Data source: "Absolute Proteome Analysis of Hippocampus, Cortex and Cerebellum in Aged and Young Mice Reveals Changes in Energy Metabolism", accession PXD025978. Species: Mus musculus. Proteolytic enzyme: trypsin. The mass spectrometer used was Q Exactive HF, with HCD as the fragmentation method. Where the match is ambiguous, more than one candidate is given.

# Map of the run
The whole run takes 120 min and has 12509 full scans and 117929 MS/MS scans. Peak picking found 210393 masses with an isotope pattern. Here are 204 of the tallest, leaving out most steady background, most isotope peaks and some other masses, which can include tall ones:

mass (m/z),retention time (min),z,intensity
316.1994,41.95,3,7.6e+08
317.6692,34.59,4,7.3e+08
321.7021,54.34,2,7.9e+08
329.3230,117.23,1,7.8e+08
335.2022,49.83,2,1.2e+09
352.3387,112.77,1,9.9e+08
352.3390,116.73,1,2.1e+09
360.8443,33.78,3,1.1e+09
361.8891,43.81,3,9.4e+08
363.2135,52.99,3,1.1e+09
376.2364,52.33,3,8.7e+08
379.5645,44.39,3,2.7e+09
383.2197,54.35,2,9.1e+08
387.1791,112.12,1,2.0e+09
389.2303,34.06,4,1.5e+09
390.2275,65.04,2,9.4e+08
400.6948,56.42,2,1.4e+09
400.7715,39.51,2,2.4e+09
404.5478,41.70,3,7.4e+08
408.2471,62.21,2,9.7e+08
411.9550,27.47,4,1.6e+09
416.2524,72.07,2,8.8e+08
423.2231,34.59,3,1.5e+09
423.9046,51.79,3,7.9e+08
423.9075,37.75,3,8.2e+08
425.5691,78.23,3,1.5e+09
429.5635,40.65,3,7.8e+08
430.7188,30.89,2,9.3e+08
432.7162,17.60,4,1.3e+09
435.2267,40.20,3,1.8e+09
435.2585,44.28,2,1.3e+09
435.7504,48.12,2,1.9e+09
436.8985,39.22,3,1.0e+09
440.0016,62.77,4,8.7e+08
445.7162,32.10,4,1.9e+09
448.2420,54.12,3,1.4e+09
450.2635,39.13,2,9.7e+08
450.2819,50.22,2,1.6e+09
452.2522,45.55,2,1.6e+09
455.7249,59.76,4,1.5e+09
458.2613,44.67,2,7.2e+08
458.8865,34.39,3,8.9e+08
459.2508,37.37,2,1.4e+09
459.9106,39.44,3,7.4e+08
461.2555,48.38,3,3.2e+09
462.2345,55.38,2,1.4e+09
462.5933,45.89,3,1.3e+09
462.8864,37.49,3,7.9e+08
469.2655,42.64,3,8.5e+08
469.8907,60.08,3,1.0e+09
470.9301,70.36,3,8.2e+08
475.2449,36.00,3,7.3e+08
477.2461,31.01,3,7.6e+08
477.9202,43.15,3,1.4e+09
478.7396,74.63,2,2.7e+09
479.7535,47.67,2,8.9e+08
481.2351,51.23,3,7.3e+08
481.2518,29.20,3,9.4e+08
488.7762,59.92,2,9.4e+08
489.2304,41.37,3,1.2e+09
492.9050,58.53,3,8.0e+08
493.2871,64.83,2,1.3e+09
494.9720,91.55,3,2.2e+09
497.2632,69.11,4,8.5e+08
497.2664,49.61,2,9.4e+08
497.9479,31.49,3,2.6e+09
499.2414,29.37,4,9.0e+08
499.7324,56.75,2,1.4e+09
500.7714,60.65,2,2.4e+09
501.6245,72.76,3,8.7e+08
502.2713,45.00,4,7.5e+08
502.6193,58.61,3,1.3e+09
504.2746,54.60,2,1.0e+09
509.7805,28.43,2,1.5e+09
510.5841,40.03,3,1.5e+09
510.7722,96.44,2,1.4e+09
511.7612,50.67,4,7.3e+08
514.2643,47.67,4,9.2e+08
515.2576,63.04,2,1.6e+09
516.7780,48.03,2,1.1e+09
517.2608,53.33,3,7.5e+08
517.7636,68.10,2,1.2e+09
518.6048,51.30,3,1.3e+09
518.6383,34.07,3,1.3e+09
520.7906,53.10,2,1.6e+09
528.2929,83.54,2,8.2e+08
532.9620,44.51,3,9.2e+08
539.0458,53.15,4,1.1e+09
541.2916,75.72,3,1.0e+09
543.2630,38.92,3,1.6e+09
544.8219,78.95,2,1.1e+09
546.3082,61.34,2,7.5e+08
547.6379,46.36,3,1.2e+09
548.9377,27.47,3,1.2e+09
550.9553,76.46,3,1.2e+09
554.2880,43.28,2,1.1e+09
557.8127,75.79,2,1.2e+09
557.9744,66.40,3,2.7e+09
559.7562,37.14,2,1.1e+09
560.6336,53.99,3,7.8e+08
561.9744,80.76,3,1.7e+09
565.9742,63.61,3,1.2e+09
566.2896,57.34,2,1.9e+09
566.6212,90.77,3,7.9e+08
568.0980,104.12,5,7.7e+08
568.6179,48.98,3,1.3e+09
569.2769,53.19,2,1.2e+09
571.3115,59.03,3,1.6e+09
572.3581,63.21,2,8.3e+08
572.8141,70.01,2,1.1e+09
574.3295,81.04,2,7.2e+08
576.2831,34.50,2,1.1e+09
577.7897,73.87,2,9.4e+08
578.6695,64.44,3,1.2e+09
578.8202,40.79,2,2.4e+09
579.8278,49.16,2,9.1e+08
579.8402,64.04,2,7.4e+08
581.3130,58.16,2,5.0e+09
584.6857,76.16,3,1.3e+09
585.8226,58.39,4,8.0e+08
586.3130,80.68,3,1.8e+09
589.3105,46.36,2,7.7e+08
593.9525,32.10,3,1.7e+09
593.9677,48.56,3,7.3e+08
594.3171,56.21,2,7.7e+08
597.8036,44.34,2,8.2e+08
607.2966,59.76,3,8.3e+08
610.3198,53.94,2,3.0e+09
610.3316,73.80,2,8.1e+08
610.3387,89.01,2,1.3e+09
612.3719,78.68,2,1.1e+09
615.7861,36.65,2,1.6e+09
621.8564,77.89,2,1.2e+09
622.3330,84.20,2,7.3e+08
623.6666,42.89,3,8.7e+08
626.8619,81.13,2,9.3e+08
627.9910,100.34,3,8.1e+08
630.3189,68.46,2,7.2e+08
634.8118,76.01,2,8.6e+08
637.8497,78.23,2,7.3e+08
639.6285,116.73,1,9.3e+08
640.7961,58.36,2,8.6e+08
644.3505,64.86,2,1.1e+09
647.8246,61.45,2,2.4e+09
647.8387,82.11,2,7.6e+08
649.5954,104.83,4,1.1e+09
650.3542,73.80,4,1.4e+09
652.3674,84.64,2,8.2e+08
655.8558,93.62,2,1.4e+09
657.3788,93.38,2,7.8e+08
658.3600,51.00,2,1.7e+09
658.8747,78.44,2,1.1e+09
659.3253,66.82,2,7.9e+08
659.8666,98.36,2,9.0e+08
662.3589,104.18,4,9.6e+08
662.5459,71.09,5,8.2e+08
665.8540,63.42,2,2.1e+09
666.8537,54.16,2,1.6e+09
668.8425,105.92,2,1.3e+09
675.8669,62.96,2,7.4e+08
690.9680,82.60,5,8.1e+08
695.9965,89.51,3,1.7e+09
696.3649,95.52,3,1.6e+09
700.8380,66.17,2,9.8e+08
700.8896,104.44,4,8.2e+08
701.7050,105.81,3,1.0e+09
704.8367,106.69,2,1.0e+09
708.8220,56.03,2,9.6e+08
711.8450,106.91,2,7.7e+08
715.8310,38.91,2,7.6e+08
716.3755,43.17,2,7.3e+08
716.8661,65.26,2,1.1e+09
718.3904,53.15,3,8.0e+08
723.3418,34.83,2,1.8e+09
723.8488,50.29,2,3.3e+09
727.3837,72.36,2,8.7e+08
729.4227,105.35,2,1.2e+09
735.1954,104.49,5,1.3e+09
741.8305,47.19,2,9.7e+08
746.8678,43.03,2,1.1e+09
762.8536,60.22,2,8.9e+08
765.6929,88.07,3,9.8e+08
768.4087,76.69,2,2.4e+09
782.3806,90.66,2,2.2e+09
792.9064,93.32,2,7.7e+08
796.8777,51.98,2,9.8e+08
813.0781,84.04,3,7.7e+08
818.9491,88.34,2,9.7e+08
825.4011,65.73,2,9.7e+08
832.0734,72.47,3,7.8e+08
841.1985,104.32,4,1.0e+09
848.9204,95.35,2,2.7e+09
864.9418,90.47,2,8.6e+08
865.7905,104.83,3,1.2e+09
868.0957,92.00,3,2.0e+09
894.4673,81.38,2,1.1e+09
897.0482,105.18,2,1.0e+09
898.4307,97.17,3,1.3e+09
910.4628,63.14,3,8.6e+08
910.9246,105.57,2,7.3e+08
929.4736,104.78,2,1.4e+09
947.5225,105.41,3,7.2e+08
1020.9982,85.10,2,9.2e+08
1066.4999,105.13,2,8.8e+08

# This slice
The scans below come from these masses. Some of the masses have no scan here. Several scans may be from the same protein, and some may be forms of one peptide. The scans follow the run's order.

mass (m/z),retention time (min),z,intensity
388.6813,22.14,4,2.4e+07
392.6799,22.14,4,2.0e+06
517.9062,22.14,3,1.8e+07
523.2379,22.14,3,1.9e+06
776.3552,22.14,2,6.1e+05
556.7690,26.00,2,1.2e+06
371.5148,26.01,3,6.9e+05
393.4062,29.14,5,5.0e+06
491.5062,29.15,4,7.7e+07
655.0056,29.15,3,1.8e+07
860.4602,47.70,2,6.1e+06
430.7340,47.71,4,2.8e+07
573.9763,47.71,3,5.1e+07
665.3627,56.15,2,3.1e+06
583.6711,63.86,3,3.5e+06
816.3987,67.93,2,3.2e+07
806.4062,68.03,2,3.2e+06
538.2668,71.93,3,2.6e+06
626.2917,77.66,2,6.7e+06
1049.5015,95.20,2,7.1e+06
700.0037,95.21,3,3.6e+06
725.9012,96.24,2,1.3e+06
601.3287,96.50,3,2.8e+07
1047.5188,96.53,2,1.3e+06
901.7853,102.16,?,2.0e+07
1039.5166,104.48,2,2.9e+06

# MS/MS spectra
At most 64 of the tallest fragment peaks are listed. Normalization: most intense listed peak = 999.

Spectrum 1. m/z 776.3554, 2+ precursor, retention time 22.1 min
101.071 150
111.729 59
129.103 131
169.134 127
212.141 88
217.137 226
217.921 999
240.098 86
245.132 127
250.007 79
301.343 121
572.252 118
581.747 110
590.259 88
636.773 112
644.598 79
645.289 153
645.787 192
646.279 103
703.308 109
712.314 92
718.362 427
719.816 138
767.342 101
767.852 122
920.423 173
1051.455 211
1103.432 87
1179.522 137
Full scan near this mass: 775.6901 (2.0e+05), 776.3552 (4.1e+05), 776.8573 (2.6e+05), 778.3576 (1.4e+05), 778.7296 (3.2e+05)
Top candidate: IMQQMSDHRYDK (confidence 99%)
Protein: N(G),N(G)-dimethylarginine dimethylaminohydrolase 1 (Ddah1, Q9CWS0)
Ion assignments:
  101.07 imm. Q
  129.10 y1-H2O
  217.14 a2
  245.13 b2
  581.75 y9-NH3++
  590.26 y9++
  636.77 b10-H2O++
  645.29 y10-H2O++
  645.79 b10++
  703.31 b11++
  718.36 y5
  719.82 y11++
  767.34 precursor-H2O++
  767.85 precursor-NH3++
  920.42 y7
  1051.46 y8
  1179.52 y9

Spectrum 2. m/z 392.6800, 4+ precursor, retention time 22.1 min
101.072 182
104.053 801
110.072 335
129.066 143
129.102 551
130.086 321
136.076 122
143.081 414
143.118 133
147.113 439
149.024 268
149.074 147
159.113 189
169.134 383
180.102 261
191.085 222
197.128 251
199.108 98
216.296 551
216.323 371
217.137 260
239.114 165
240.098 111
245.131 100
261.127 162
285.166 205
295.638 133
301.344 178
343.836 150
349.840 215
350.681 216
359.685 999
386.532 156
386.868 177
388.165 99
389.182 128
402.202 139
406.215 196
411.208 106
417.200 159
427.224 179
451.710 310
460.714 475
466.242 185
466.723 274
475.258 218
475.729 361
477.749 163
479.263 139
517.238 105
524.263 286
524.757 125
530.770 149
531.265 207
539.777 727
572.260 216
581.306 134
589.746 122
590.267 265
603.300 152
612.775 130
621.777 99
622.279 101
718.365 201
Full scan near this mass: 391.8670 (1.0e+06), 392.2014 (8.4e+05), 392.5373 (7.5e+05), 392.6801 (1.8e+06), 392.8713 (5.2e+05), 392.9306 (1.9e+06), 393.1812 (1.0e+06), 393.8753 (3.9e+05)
Compared with scan 1, the neutral mass is about 15.99 Da heavier. Shared peaks include that scan's y5 and y9++. Shifted by that mass: scan 1's b2 to 261.13.
Top candidate: IM[Oxidation]QQMSDHRYDK (confidence 90%); alternatively IMQQM[Oxidation]SDHRYDK (confidence 5%)
Protein: N(G),N(G)-dimethylarginine dimethylaminohydrolase 1 (Ddah1, Q9CWS0)
Ion assignments, assuming the first:
  101.07 imm. Q
  104.05 imm. M
  110.07 imm. H
  129.10 y1-H2O
  130.09 y1-NH3
  136.08 imm. Y
  147.11 y1
  197.13 b2-CH4SO
  261.13 b2
  295.64 y9++++
  350.68 y5-H2O++
  359.69 y5++
  388.17 internal QQM
  389.18 b3
  417.20 y6++
  451.71 y7-H2O++
  460.71 y7++
  517.24 b4
  572.26 b9++
  581.31 y4
  590.27 y9++
  718.37 y5

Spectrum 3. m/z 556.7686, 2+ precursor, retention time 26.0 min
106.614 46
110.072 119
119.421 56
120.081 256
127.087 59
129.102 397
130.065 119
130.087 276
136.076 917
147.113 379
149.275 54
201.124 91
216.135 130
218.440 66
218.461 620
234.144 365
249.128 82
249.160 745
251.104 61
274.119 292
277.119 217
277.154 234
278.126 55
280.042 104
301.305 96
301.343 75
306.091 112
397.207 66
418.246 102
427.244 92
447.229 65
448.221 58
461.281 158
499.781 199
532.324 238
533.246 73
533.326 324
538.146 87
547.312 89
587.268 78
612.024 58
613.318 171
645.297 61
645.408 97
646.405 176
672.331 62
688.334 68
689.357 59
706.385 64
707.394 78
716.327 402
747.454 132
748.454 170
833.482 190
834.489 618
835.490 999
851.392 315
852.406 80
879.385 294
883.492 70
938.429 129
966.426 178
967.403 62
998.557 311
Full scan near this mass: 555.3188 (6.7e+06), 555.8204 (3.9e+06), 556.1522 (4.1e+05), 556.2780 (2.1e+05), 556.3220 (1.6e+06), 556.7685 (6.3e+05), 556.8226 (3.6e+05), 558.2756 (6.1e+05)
Top candidate: RAQAWCYSK (confidence 99%)
Protein: Ras-related protein Rab-7a (Rab7a, P51150)
Ion assignments:
  129.10 y1-H2O
  130.09 y1-NH3
  136.08 imm. Y
  147.11 y1
  216.14 y2-H2O
  234.14 y2
  397.21 y3
  427.24 b4
  613.32 b5
  688.33 a6
  716.33 b6
  851.39 a7
  879.39 b7
  938.43 y8-H2O
  966.43 b8

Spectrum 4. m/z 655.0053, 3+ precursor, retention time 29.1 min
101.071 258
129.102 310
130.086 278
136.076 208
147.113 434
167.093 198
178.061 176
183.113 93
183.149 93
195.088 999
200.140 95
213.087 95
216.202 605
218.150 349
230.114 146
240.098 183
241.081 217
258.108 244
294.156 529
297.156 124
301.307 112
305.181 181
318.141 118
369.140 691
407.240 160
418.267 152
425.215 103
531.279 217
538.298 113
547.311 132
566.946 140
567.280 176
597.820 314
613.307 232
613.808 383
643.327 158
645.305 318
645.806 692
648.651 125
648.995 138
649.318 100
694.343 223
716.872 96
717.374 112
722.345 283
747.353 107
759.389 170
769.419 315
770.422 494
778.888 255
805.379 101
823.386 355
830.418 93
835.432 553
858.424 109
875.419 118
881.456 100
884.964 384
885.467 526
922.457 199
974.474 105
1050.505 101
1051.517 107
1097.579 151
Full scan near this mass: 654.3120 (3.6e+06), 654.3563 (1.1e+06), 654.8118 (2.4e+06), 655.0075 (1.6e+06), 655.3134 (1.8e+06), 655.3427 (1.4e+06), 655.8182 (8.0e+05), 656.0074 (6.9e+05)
Top candidate: GHVLLHRTPEEYPESAK (confidence 99%)
Protein: N(G),N(G)-dimethylarginine dimethylaminohydrolase 1 (Ddah1, Q9CWS0)
Ion assignments:
  129.10 y1-H2O
  130.09 y1-NH3
  136.08 imm. Y
  147.11 y1
  167.09 a2
  195.09 b2
  200.14 y2-H2O
  218.15 y2
  294.16 b3
  305.18 y3
  407.24 b4
  531.28 y5
  645.31 y11-NH3++
  649.00 precursor-H2O+++
  694.34 y6
  716.87 b12++
  717.37 b12++ iso1
  722.35 y12++
  778.89 y13++
  805.38 y7-H2O
  823.39 y7
  835.43 y14++
  884.96 y15++
  885.47 y15++ iso1

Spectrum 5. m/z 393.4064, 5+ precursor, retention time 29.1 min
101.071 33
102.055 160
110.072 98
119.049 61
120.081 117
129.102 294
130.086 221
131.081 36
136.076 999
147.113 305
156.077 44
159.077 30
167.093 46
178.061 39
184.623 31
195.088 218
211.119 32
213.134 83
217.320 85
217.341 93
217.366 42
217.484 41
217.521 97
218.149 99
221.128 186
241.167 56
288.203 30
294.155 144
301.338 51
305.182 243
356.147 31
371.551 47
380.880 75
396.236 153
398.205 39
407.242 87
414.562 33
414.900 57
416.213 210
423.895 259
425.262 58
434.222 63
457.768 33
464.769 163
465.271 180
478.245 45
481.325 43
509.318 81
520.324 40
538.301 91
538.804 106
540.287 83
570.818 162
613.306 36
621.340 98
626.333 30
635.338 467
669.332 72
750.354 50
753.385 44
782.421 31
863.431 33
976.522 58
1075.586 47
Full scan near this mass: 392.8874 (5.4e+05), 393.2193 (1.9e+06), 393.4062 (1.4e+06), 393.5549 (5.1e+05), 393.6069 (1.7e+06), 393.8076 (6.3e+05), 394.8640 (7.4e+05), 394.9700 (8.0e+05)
Same neutral mass as scan 4, at another charge and at about the same time. Shared peaks include that scan's b2, b3, b4, y1, y2 and y3.
Top candidate: GHVLLHRTPEEYPESAK (confidence 99%)
Protein: N(G),N(G)-dimethylarginine dimethylaminohydrolase 1 (Ddah1, Q9CWS0)
Ion assignments:
  102.06 imm. E
  110.07 imm. H
  129.10 y1-H2O
  130.09 y1-NH3
  131.08 internal SA-CO
  136.08 imm. Y
  147.11 y1
  159.08 internal SA
  167.09 a2
  195.09 b2
  218.15 y2
  294.16 b3
  305.18 y3
  356.15 internal PEE
  380.88 b10+++
  407.24 b4
  416.21 y4-H2O
  423.90 b11+++
  434.22 y4
  457.77 b8++
  478.25 b12+++
  520.32 b5
  570.82 b10++
  626.33 b11-H2O++
  635.34 b11++

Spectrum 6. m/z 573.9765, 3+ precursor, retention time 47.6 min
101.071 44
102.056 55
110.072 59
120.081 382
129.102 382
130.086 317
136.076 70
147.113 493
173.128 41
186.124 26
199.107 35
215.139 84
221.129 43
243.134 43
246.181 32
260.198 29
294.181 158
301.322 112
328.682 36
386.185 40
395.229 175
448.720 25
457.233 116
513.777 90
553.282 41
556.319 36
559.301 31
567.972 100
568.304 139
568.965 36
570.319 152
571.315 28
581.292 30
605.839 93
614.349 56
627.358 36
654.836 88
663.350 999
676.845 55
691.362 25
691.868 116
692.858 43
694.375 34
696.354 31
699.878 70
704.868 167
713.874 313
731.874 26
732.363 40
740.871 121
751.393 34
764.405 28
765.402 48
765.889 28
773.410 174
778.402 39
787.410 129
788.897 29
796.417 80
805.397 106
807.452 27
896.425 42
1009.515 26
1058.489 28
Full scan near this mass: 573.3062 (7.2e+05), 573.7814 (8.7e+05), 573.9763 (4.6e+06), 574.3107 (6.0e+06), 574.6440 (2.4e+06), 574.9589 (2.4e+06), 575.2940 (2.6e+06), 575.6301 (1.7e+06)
Top candidate: RTNQRGAEILADTFK (confidence 99%)
Protein: N(G),N(G)-dimethylarginine dimethylaminohydrolase 1 (Ddah1, Q9CWS0)
Ion assignments:
  101.07 imm. Q
  102.06 imm. E
  120.08 imm. F
  129.10 y1-H2O
  130.09 y1-NH3
  147.11 y1
  215.14 internal EI-CO
  243.13 internal EI
  294.18 y2
  328.68 b5++
  395.23 y3
  448.72 b8-NH3++
  457.23 b8++
  513.78 b9++
  567.97 precursor-H2O+++
  568.30 precursor-NH3+++
  570.32 b10++
  581.29 y5
  605.84 b11++
  654.84 b12-NH3++
  663.35 b12++
  694.38 y6
  696.35 b6-NH3
  704.87 b13-H2O++
  713.87 b13++
  773.41 y14-H2O++
  778.40 b14-H2O++
  787.41 b14++
  807.45 y7
  896.43 b8-NH3
  1009.52 b9-NH3

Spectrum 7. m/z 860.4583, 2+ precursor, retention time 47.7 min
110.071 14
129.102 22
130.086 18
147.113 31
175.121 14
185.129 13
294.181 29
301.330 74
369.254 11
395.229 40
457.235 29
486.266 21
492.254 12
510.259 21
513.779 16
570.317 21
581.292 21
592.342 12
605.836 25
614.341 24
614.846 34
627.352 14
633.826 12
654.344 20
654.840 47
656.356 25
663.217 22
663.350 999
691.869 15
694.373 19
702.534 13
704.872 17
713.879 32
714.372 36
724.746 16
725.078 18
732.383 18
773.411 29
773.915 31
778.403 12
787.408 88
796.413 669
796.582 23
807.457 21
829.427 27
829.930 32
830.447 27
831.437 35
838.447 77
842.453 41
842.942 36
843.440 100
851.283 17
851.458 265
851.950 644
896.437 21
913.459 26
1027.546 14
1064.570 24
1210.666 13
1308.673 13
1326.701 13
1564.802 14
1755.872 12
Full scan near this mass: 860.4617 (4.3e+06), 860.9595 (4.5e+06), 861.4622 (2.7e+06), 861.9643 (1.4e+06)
The same neutral mass as scan 6, at another charge and at about the same time. The peaks in common include that scan's b13++, b14++, y1, y2, y3, y5, y6 and y7.
Top candidate: RTNQRGAEILADTFK (confidence 99%)
Protein: N(G),N(G)-dimethylarginine dimethylaminohydrolase 1 (Ddah1, Q9CWS0)
Ion assignments:
  129.10 y1-H2O
  130.09 y1-NH3
  147.11 y1
  185.13 internal LA
  294.18 y2
  395.23 y3
  457.24 b8++
  510.26 y4
  513.78 b9++
  570.32 b10++
  581.29 y5
  605.84 b11++
  654.34 b12-H2O++
  654.84 b12-NH3++
  656.36 b5
  663.35 b12++
  694.37 y6
  704.87 b13-H2O++
  713.88 b13++
  773.41 y14-H2O++
  773.92 y14-H2O++ iso1
  778.40 b14-H2O++
  787.41 b14++
  807.46 y7
  851.46 precursor-H2O++
  851.95 precursor-NH3++
  896.44 b8-NH3
  913.46 b8
  1064.57 y10
  1210.67 b11
  1308.67 b12-NH3

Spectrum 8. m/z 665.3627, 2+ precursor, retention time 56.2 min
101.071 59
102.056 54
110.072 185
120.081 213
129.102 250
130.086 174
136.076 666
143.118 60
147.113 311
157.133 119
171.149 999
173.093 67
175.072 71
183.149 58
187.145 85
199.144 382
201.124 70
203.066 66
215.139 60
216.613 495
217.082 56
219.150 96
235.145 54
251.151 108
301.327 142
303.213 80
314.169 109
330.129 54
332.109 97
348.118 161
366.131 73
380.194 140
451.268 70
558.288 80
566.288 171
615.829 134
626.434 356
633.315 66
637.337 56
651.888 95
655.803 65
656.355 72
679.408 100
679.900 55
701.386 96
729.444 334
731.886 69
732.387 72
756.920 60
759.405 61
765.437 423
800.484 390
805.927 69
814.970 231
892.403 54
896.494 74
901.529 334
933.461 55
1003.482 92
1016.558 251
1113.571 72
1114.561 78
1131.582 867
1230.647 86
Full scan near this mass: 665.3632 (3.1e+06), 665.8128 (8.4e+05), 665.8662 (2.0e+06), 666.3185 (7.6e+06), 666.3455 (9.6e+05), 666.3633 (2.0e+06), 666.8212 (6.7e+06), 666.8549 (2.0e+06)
Top candidate: VVDDTACPLLRK (confidence 99%)
Protein: Choline transporter-like protein 2 (Slc44a2, Q8BY89)
Ion assignments:
  129.10 y1-H2O
  130.09 y1-NH3
  147.11 y1
  171.15 a2
  173.09 internal TA
  199.14 b2
  217.08 internal DT
  303.21 y2
  314.17 b3
  330.13 internal VDD
  332.11 internal DDT
  451.27 y8++
  615.83 y11++
  626.43 y5
  656.36 precursor-H2O++
  729.44 y6
  800.48 y7
  901.53 y8
  1016.56 y9
  1113.57 y10-H2O
  1114.56 y10-NH3
  1131.58 y10
  1230.65 y11

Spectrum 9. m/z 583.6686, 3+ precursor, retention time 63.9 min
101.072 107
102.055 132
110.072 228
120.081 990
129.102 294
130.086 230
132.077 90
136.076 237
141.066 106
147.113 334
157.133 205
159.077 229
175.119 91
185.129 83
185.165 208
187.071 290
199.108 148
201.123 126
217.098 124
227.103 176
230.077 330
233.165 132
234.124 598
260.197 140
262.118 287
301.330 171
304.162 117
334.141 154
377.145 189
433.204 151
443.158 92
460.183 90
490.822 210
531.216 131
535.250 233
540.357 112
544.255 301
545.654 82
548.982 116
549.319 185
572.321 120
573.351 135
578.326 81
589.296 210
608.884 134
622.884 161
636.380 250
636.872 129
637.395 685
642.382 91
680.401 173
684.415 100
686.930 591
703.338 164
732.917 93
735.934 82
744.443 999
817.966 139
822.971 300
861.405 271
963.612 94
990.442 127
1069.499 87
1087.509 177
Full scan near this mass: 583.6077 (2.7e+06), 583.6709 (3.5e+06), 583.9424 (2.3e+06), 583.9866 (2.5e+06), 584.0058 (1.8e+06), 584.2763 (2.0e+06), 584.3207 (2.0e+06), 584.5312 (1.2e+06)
Top candidate: NFDVGHVPIRLPRTK (confidence 99%)
Protein: Methionine aminopeptidase 2 (Metap2, O08663)
Ion assignments:
  110.07 imm. H
  120.08 imm. F
  129.10 y1-H2O
  130.09 y1-NH3
  147.11 y1
  234.12 a2
  262.12 b2
  377.15 b3
  490.82 y8++
  540.36 y9++
  545.65 y14+++
  608.88 y10++
  637.40 y11++
  686.93 y12++
  735.93 y13-NH3++
  744.44 y13++
  963.61 y8-NH3
Another precursor seems to contribute: DNFTAIPEGTNGVEER [z=3] - y1 175.12, b2 230.08, y2 304.16, y3 433.20, y5 589.30, y6 703.34, y8 861.41, y9 990.44

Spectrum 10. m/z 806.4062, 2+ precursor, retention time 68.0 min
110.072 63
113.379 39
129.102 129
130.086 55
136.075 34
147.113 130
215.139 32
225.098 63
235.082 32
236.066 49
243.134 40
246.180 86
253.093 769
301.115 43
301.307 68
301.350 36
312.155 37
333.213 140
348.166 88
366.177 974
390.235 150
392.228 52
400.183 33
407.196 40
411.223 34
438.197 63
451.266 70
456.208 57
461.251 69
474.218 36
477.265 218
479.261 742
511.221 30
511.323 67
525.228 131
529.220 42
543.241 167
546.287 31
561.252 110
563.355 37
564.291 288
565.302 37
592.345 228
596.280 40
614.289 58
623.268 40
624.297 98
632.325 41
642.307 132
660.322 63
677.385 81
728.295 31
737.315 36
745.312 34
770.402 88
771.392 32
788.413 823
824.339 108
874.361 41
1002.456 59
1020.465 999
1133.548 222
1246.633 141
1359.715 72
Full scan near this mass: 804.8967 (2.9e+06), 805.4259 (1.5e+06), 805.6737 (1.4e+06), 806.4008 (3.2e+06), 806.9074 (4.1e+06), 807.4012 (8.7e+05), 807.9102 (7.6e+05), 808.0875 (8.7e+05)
Top candidate: DHLLIPVSNSEMEK (confidence 99%)
Protein: N(G),N(G)-dimethylarginine dimethylaminohydrolase 1 (Ddah1, Q9CWS0)
Ion assignments:
  110.07 imm. H
  129.10 y1-H2O
  130.09 y1-NH3
  147.11 y1
  225.10 a2
  235.08 b2-H2O
  253.09 b2
  348.17 b3-H2O
  366.18 b3
  407.20 y3
  451.27 a4
  461.25 b4-H2O
  479.26 b4
  592.35 b5
  623.27 y5
  660.32 b12-NH3++
  737.32 y6
  824.34 y7
  1002.46 y9-H2O
  1020.47 y9
  1133.55 y10
  1246.63 y11
  1359.72 y12

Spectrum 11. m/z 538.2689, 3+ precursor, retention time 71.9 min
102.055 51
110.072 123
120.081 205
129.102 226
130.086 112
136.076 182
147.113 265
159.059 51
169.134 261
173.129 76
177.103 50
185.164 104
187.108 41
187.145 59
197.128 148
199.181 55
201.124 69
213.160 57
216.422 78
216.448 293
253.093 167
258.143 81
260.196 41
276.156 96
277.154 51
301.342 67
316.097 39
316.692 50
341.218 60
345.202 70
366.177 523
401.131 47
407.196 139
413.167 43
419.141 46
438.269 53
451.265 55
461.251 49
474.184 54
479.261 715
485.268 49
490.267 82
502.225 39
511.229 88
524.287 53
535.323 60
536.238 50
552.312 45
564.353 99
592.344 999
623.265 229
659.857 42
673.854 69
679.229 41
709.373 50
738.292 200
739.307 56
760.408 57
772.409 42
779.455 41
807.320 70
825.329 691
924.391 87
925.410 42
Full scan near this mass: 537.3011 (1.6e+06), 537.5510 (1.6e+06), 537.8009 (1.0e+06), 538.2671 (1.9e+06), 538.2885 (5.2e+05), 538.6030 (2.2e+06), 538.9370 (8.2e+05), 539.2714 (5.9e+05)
Against scan 10, this peptide measures about 0.99 Da heavier. Recurring here: scan 10's b2, b3, b4, b5, y1, y3 and y5. Shifted by that mass: scan 10's y6 to 738.29, y7 to 825.33.
Top candidate: DHLLIPVSN[Deamidated]SEMEK (confidence 99%)
Protein: N(G),N(G)-dimethylarginine dimethylaminohydrolase 1 (Ddah1, Q9CWS0)
Ion assignments:
  102.06 imm. E
  110.07 imm. H
  129.10 y1-H2O
  130.09 y1-NH3
  147.11 y1
  169.13 internal PV-CO
  187.11 internal VS
  197.13 internal PV
  253.09 b2
  258.14 y2-H2O
  276.16 y2
  345.20 b6++
  366.18 b3
  407.20 y3
  413.17 y7++
  419.14 internal SN[Deamidated]SE
  451.27 a4
  461.25 b4-H2O
  479.26 b4
  502.23 y9-H2O++
  511.23 y9++
  536.24 y4
  564.35 a5
  592.34 b5
  623.27 y5
  738.29 y6
  807.32 y7-H2O
  825.33 y7
  924.39 y8

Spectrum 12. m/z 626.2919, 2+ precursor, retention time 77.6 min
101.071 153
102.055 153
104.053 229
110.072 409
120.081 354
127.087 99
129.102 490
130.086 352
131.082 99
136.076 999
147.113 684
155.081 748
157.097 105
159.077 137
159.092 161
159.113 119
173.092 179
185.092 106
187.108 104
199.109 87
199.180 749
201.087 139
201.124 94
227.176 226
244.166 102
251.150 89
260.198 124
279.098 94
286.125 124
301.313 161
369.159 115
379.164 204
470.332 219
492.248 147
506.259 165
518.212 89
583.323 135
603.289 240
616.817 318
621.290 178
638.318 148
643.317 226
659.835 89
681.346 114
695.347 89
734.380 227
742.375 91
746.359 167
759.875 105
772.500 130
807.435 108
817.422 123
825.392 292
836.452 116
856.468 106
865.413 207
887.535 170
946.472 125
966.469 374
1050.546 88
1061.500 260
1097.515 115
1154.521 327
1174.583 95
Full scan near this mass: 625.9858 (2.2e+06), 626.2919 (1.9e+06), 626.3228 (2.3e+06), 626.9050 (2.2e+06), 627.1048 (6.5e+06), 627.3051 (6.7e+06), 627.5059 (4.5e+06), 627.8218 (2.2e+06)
Top candidate: PGMTMIEICEK (confidence 99%)
Protein: Methionine aminopeptidase 2 (Metap2, O08663)
Ion assignments:
  102.06 imm. E
  104.05 imm. M
  127.09 a2
  129.10 y1-H2O
  130.09 y1-NH3
  147.11 y1
  155.08 b2
  286.13 b3
  369.16 b4-H2O
  379.16 y3
  492.25 y4
  518.21 b5
  603.29 y5-H2O
  621.29 y5
  734.38 y6
  865.41 y7
  966.47 y8
  1097.52 y9
  1154.52 y10

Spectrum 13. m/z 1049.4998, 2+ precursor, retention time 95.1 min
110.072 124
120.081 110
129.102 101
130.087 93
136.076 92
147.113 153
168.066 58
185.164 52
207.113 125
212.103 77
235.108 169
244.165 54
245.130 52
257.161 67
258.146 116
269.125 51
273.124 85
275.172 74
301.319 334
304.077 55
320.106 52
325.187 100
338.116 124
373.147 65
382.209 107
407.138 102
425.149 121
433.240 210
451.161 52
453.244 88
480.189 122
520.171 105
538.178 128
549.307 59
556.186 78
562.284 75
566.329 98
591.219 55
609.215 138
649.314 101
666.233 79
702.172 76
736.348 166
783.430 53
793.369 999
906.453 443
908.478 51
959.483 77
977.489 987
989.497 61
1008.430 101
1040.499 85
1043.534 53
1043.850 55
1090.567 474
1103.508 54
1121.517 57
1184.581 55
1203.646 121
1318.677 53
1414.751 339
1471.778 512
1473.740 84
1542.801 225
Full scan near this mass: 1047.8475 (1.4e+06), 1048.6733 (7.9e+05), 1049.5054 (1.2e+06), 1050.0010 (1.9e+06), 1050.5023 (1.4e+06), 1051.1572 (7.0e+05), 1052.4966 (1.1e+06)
Top candidate: SFCSMAGPNLIAIGSSESAQK (confidence 99%)
Protein: N(G),N(G)-dimethylarginine dimethylaminohydrolase 1 (Ddah1, Q9CWS0)
Ion assignments:
  120.08 imm. F
  129.10 y1-H2O
  130.09 y1-NH3
  147.11 y1
  207.11 a2
  212.10 internal PN
  235.11 b2
  257.16 y2-H2O
  258.15 y2-NH3
  269.13 internal GPN
  275.17 y2
  320.11 b3-H2O
  325.19 internal PNL
  338.12 b3
  382.21 internal GPNL
  407.14 b4-H2O
  425.15 b4
  433.24 y4
  538.18 b5-H2O
  556.19 b5
  562.28 y5
  609.22 b6-H2O
  649.31 y6
  666.23 b7-H2O
  736.35 y7
  793.37 y8
  906.45 y9
  959.48 y10-H2O
  977.49 y10
  1008.43 b10
  1040.50 precursor-H2O++
  1090.57 y11
  1103.51 b11-H2O
  1121.52 b11
  1203.65 y12
  1414.75 y14
  1471.78 y15
  1542.80 y16

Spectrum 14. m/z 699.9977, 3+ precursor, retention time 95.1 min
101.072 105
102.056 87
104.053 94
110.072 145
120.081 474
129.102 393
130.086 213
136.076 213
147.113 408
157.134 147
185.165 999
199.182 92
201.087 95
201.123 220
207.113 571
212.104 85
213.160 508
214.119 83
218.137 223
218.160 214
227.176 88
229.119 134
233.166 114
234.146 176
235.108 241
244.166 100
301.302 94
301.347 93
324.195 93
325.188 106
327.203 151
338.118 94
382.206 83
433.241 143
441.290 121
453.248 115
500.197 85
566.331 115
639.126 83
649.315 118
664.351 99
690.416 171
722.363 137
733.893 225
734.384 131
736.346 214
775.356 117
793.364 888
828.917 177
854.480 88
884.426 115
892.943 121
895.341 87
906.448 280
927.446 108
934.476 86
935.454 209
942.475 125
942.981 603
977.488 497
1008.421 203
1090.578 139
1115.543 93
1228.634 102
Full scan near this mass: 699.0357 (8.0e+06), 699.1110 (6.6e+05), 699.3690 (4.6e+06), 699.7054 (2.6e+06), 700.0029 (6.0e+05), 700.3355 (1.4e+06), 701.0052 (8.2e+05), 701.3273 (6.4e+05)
The same neutral mass as scan 13, at another charge and at about the same time. Shared peaks include that scan's y1, y4, y6, y7, y8, y9, y10 and y11.
Top candidate: SFCSMAGPNLIAIGSSESAQK (confidence 90%)
Protein: N(G),N(G)-dimethylarginine dimethylaminohydrolase 1 (Ddah1, Q9CWS0)
Ion assignments:
  101.07 imm. Q
  102.06 imm. E
  104.05 imm. M
  120.08 imm. F
  129.10 y1-H2O
  130.09 y1-NH3
  147.11 y1
  207.11 a2
  235.11 b2
  325.19 internal PNL
  338.12 b3
  382.21 internal GPNL
  433.24 y4
  649.32 y6
  736.35 y7
  775.36 y8-H2O
  793.36 y8
  828.92 y17-NH3++
  895.34 b9
  906.45 y9
  977.49 y10
  1008.42 b10
  1090.58 y11

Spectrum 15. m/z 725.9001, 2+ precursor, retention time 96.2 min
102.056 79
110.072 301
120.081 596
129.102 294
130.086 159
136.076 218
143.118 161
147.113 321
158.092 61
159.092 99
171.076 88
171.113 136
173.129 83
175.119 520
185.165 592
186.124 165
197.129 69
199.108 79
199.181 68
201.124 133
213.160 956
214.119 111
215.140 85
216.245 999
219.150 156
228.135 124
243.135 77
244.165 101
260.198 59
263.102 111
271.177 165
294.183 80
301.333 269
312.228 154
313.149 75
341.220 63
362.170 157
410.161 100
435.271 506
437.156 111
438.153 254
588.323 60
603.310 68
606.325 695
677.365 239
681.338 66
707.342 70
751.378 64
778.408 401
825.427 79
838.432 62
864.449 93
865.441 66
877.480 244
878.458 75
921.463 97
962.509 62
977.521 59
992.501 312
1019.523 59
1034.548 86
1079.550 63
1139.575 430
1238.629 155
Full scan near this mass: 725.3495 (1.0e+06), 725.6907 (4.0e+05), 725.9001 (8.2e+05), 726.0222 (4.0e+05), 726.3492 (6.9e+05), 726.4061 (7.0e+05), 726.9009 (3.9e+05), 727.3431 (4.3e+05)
Top candidate: VLVFDVTAPNTFK (confidence 99%)
Protein: Ras-related protein Rab-7a (Rab7a, P51150)
Ion assignments:
  120.08 imm. F
  129.10 y1-H2O
  130.09 y1-NH3
  147.11 y1
  173.13 internal VT-CO
  185.17 a2
  201.12 internal VT
  213.16 b2
  263.10 internal FD
  294.18 y2
  312.23 b3
  313.15 internal PNT
  362.17 internal VFD
  588.32 y5-H2O
  606.33 y5
  677.37 y6
  778.41 y7
  877.48 y8
  992.50 y9
  1139.58 y10
  1238.63 y11

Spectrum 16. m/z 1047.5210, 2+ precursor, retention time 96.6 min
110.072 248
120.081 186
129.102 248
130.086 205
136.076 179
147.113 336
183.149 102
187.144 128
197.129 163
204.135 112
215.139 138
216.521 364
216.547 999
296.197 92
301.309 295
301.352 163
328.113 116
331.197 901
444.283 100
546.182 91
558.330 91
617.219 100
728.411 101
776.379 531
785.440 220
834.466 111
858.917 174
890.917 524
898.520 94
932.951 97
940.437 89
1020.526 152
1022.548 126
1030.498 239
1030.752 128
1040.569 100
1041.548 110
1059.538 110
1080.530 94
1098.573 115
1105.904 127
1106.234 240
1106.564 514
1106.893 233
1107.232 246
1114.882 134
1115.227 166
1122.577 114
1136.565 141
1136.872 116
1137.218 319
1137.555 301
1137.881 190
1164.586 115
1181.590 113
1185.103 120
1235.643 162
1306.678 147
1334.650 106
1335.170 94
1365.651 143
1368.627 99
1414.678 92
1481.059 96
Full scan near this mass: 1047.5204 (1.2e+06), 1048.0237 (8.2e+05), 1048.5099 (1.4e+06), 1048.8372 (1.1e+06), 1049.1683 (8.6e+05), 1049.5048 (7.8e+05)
Top candidate: LTVPDDM[Oxidation]AANCIYLNIPSK (confidence 99%)
Protein: N(G),N(G)-dimethylarginine dimethylaminohydrolase 1 (Ddah1, Q9CWS0)
Ion assignments:
  129.10 y1-H2O
  130.09 y1-NH3
  136.08 imm. Y
  147.11 y1
  187.14 a2
  197.13 b2-H2O
  215.14 b2
  296.20 b3-H2O
  328.11 internal PDD
  331.20 y3
  444.28 y4
  546.18 internal PDDM[Oxidation]A
  558.33 y5
  617.22 internal PDDM[Oxidation]AA
  834.47 y7
  858.92 y16-CH4SO++
  890.92 y16++
  940.44 y17++
  1164.59 y10
  1235.64 y11
  1306.68 y12

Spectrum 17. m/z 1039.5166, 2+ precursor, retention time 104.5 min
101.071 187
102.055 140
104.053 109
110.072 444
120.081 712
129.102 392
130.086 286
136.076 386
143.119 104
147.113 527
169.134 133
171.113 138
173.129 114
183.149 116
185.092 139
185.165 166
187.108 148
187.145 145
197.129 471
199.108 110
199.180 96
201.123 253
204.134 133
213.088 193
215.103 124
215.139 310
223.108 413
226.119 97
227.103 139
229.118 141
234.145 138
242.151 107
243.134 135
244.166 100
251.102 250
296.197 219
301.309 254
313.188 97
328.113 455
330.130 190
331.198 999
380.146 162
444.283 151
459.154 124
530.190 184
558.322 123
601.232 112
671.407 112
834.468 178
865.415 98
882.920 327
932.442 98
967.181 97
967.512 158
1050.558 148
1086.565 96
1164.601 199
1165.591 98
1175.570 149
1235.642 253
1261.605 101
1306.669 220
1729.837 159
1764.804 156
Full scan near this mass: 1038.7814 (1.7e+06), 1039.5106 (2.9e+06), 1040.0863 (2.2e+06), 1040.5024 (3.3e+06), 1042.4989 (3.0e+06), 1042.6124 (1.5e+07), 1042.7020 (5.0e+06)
Against scan 16, this peptide measures about 16.01 Da lighter. The peaks in common include that scan's y1, y3, y4, y5, y7, y10, y11 and y12. Shifted by that mass, divided by the ion's charge: scan 16's y16++ to 882.92, y17++ to 932.44.
Top candidate: LTVPDDMAANCIYLNIPSK (confidence 99%)
Protein: N(G),N(G)-dimethylarginine dimethylaminohydrolase 1 (Ddah1, Q9CWS0)
Ion assignments:
  104.05 imm. M
  129.10 y1-H2O
  130.09 y1-NH3
  136.08 imm. Y
  147.11 y1
  173.13 internal TV-CO
  185.09 internal PS
  187.15 a2
  197.13 b2-H2O
  201.12 internal TV
  213.09 internal PD
  215.14 b2
  234.15 y2
  296.20 b3-H2O
  313.19 y3-H2O
  328.11 internal PDD
  331.20 y3
  444.28 y4
  459.15 internal PDDM
  530.19 internal PDDMA
  558.32 y5
  601.23 internal PDDMAA
  671.41 y6
  834.47 y7
  882.92 y16++
  932.44 y17++
  1050.56 y9
  1164.60 y10
  1235.64 y11
  1306.67 y12
  1729.84 b16-H2O
  1764.80 y16

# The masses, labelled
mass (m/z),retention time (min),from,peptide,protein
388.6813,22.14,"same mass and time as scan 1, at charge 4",IMQQMSDHRYDK,Ddah1
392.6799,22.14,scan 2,IM[Oxidation]QQMSDHRYDK (site uncertain),Ddah1
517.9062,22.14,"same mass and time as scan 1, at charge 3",IMQQMSDHRYDK,Ddah1
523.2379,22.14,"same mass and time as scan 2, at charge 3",IM[Oxidation]QQMSDHRYDK (site uncertain),Ddah1
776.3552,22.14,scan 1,IMQQMSDHRYDK,Ddah1
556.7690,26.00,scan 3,RAQAWCYSK,Rab7a
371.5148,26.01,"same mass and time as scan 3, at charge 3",RAQAWCYSK,Rab7a
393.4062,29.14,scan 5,GHVLLHRTPEEYPESAK,Ddah1
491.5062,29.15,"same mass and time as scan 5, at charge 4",GHVLLHRTPEEYPESAK,Ddah1
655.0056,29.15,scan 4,GHVLLHRTPEEYPESAK,Ddah1
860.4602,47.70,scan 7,RTNQRGAEILADTFK,Ddah1
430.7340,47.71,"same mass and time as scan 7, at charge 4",RTNQRGAEILADTFK,Ddah1
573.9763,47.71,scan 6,RTNQRGAEILADTFK,Ddah1
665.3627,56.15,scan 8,VVDDTACPLLRK,Slc44a2
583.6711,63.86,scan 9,NFDVGHVPIRLPRTK,Metap2
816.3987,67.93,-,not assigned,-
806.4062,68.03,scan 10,DHLLIPVSNSEMEK,Ddah1
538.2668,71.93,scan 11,DHLLIPVSN[Deamidated]SEMEK,Ddah1
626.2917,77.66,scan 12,PGMTMIEICEK,Metap2
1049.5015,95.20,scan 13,SFCSMAGPNLIAIGSSESAQK,Ddah1
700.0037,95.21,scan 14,SFCSMAGPNLIAIGSSESAQK,Ddah1
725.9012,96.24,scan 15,VLVFDVTAPNTFK,Rab7a
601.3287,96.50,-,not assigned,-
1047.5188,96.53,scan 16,LTVPDDM[Oxidation]AANCIYLNIPSK,Ddah1
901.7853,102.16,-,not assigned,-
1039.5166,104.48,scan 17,LTVPDDMAANCIYLNIPSK,Ddah1

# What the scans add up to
- Scans 1, 2, 4, 5, 6, 7, 10, 11, 13, 14, 16 and 17: 6 peptides of N(G),N(G)-dimethylarginine dimethylaminohydrolase 1 (Ddah1, Q9CWS0). These scans cover residues 145-159, 176-196, 200-247 and 254-267 of its 285 residues.
- Scans 3 and 15: 2 peptides of Ras-related protein Rab-7a (Rab7a, P51150). These scans cover residues 85-97 and 138-146 of its 207 residues.
- Scans 9 and 12: 2 peptides of Methionine aminopeptidase 2 (Metap2, O08663). These scans cover residues 189-199 and 386-400 of its 478 residues.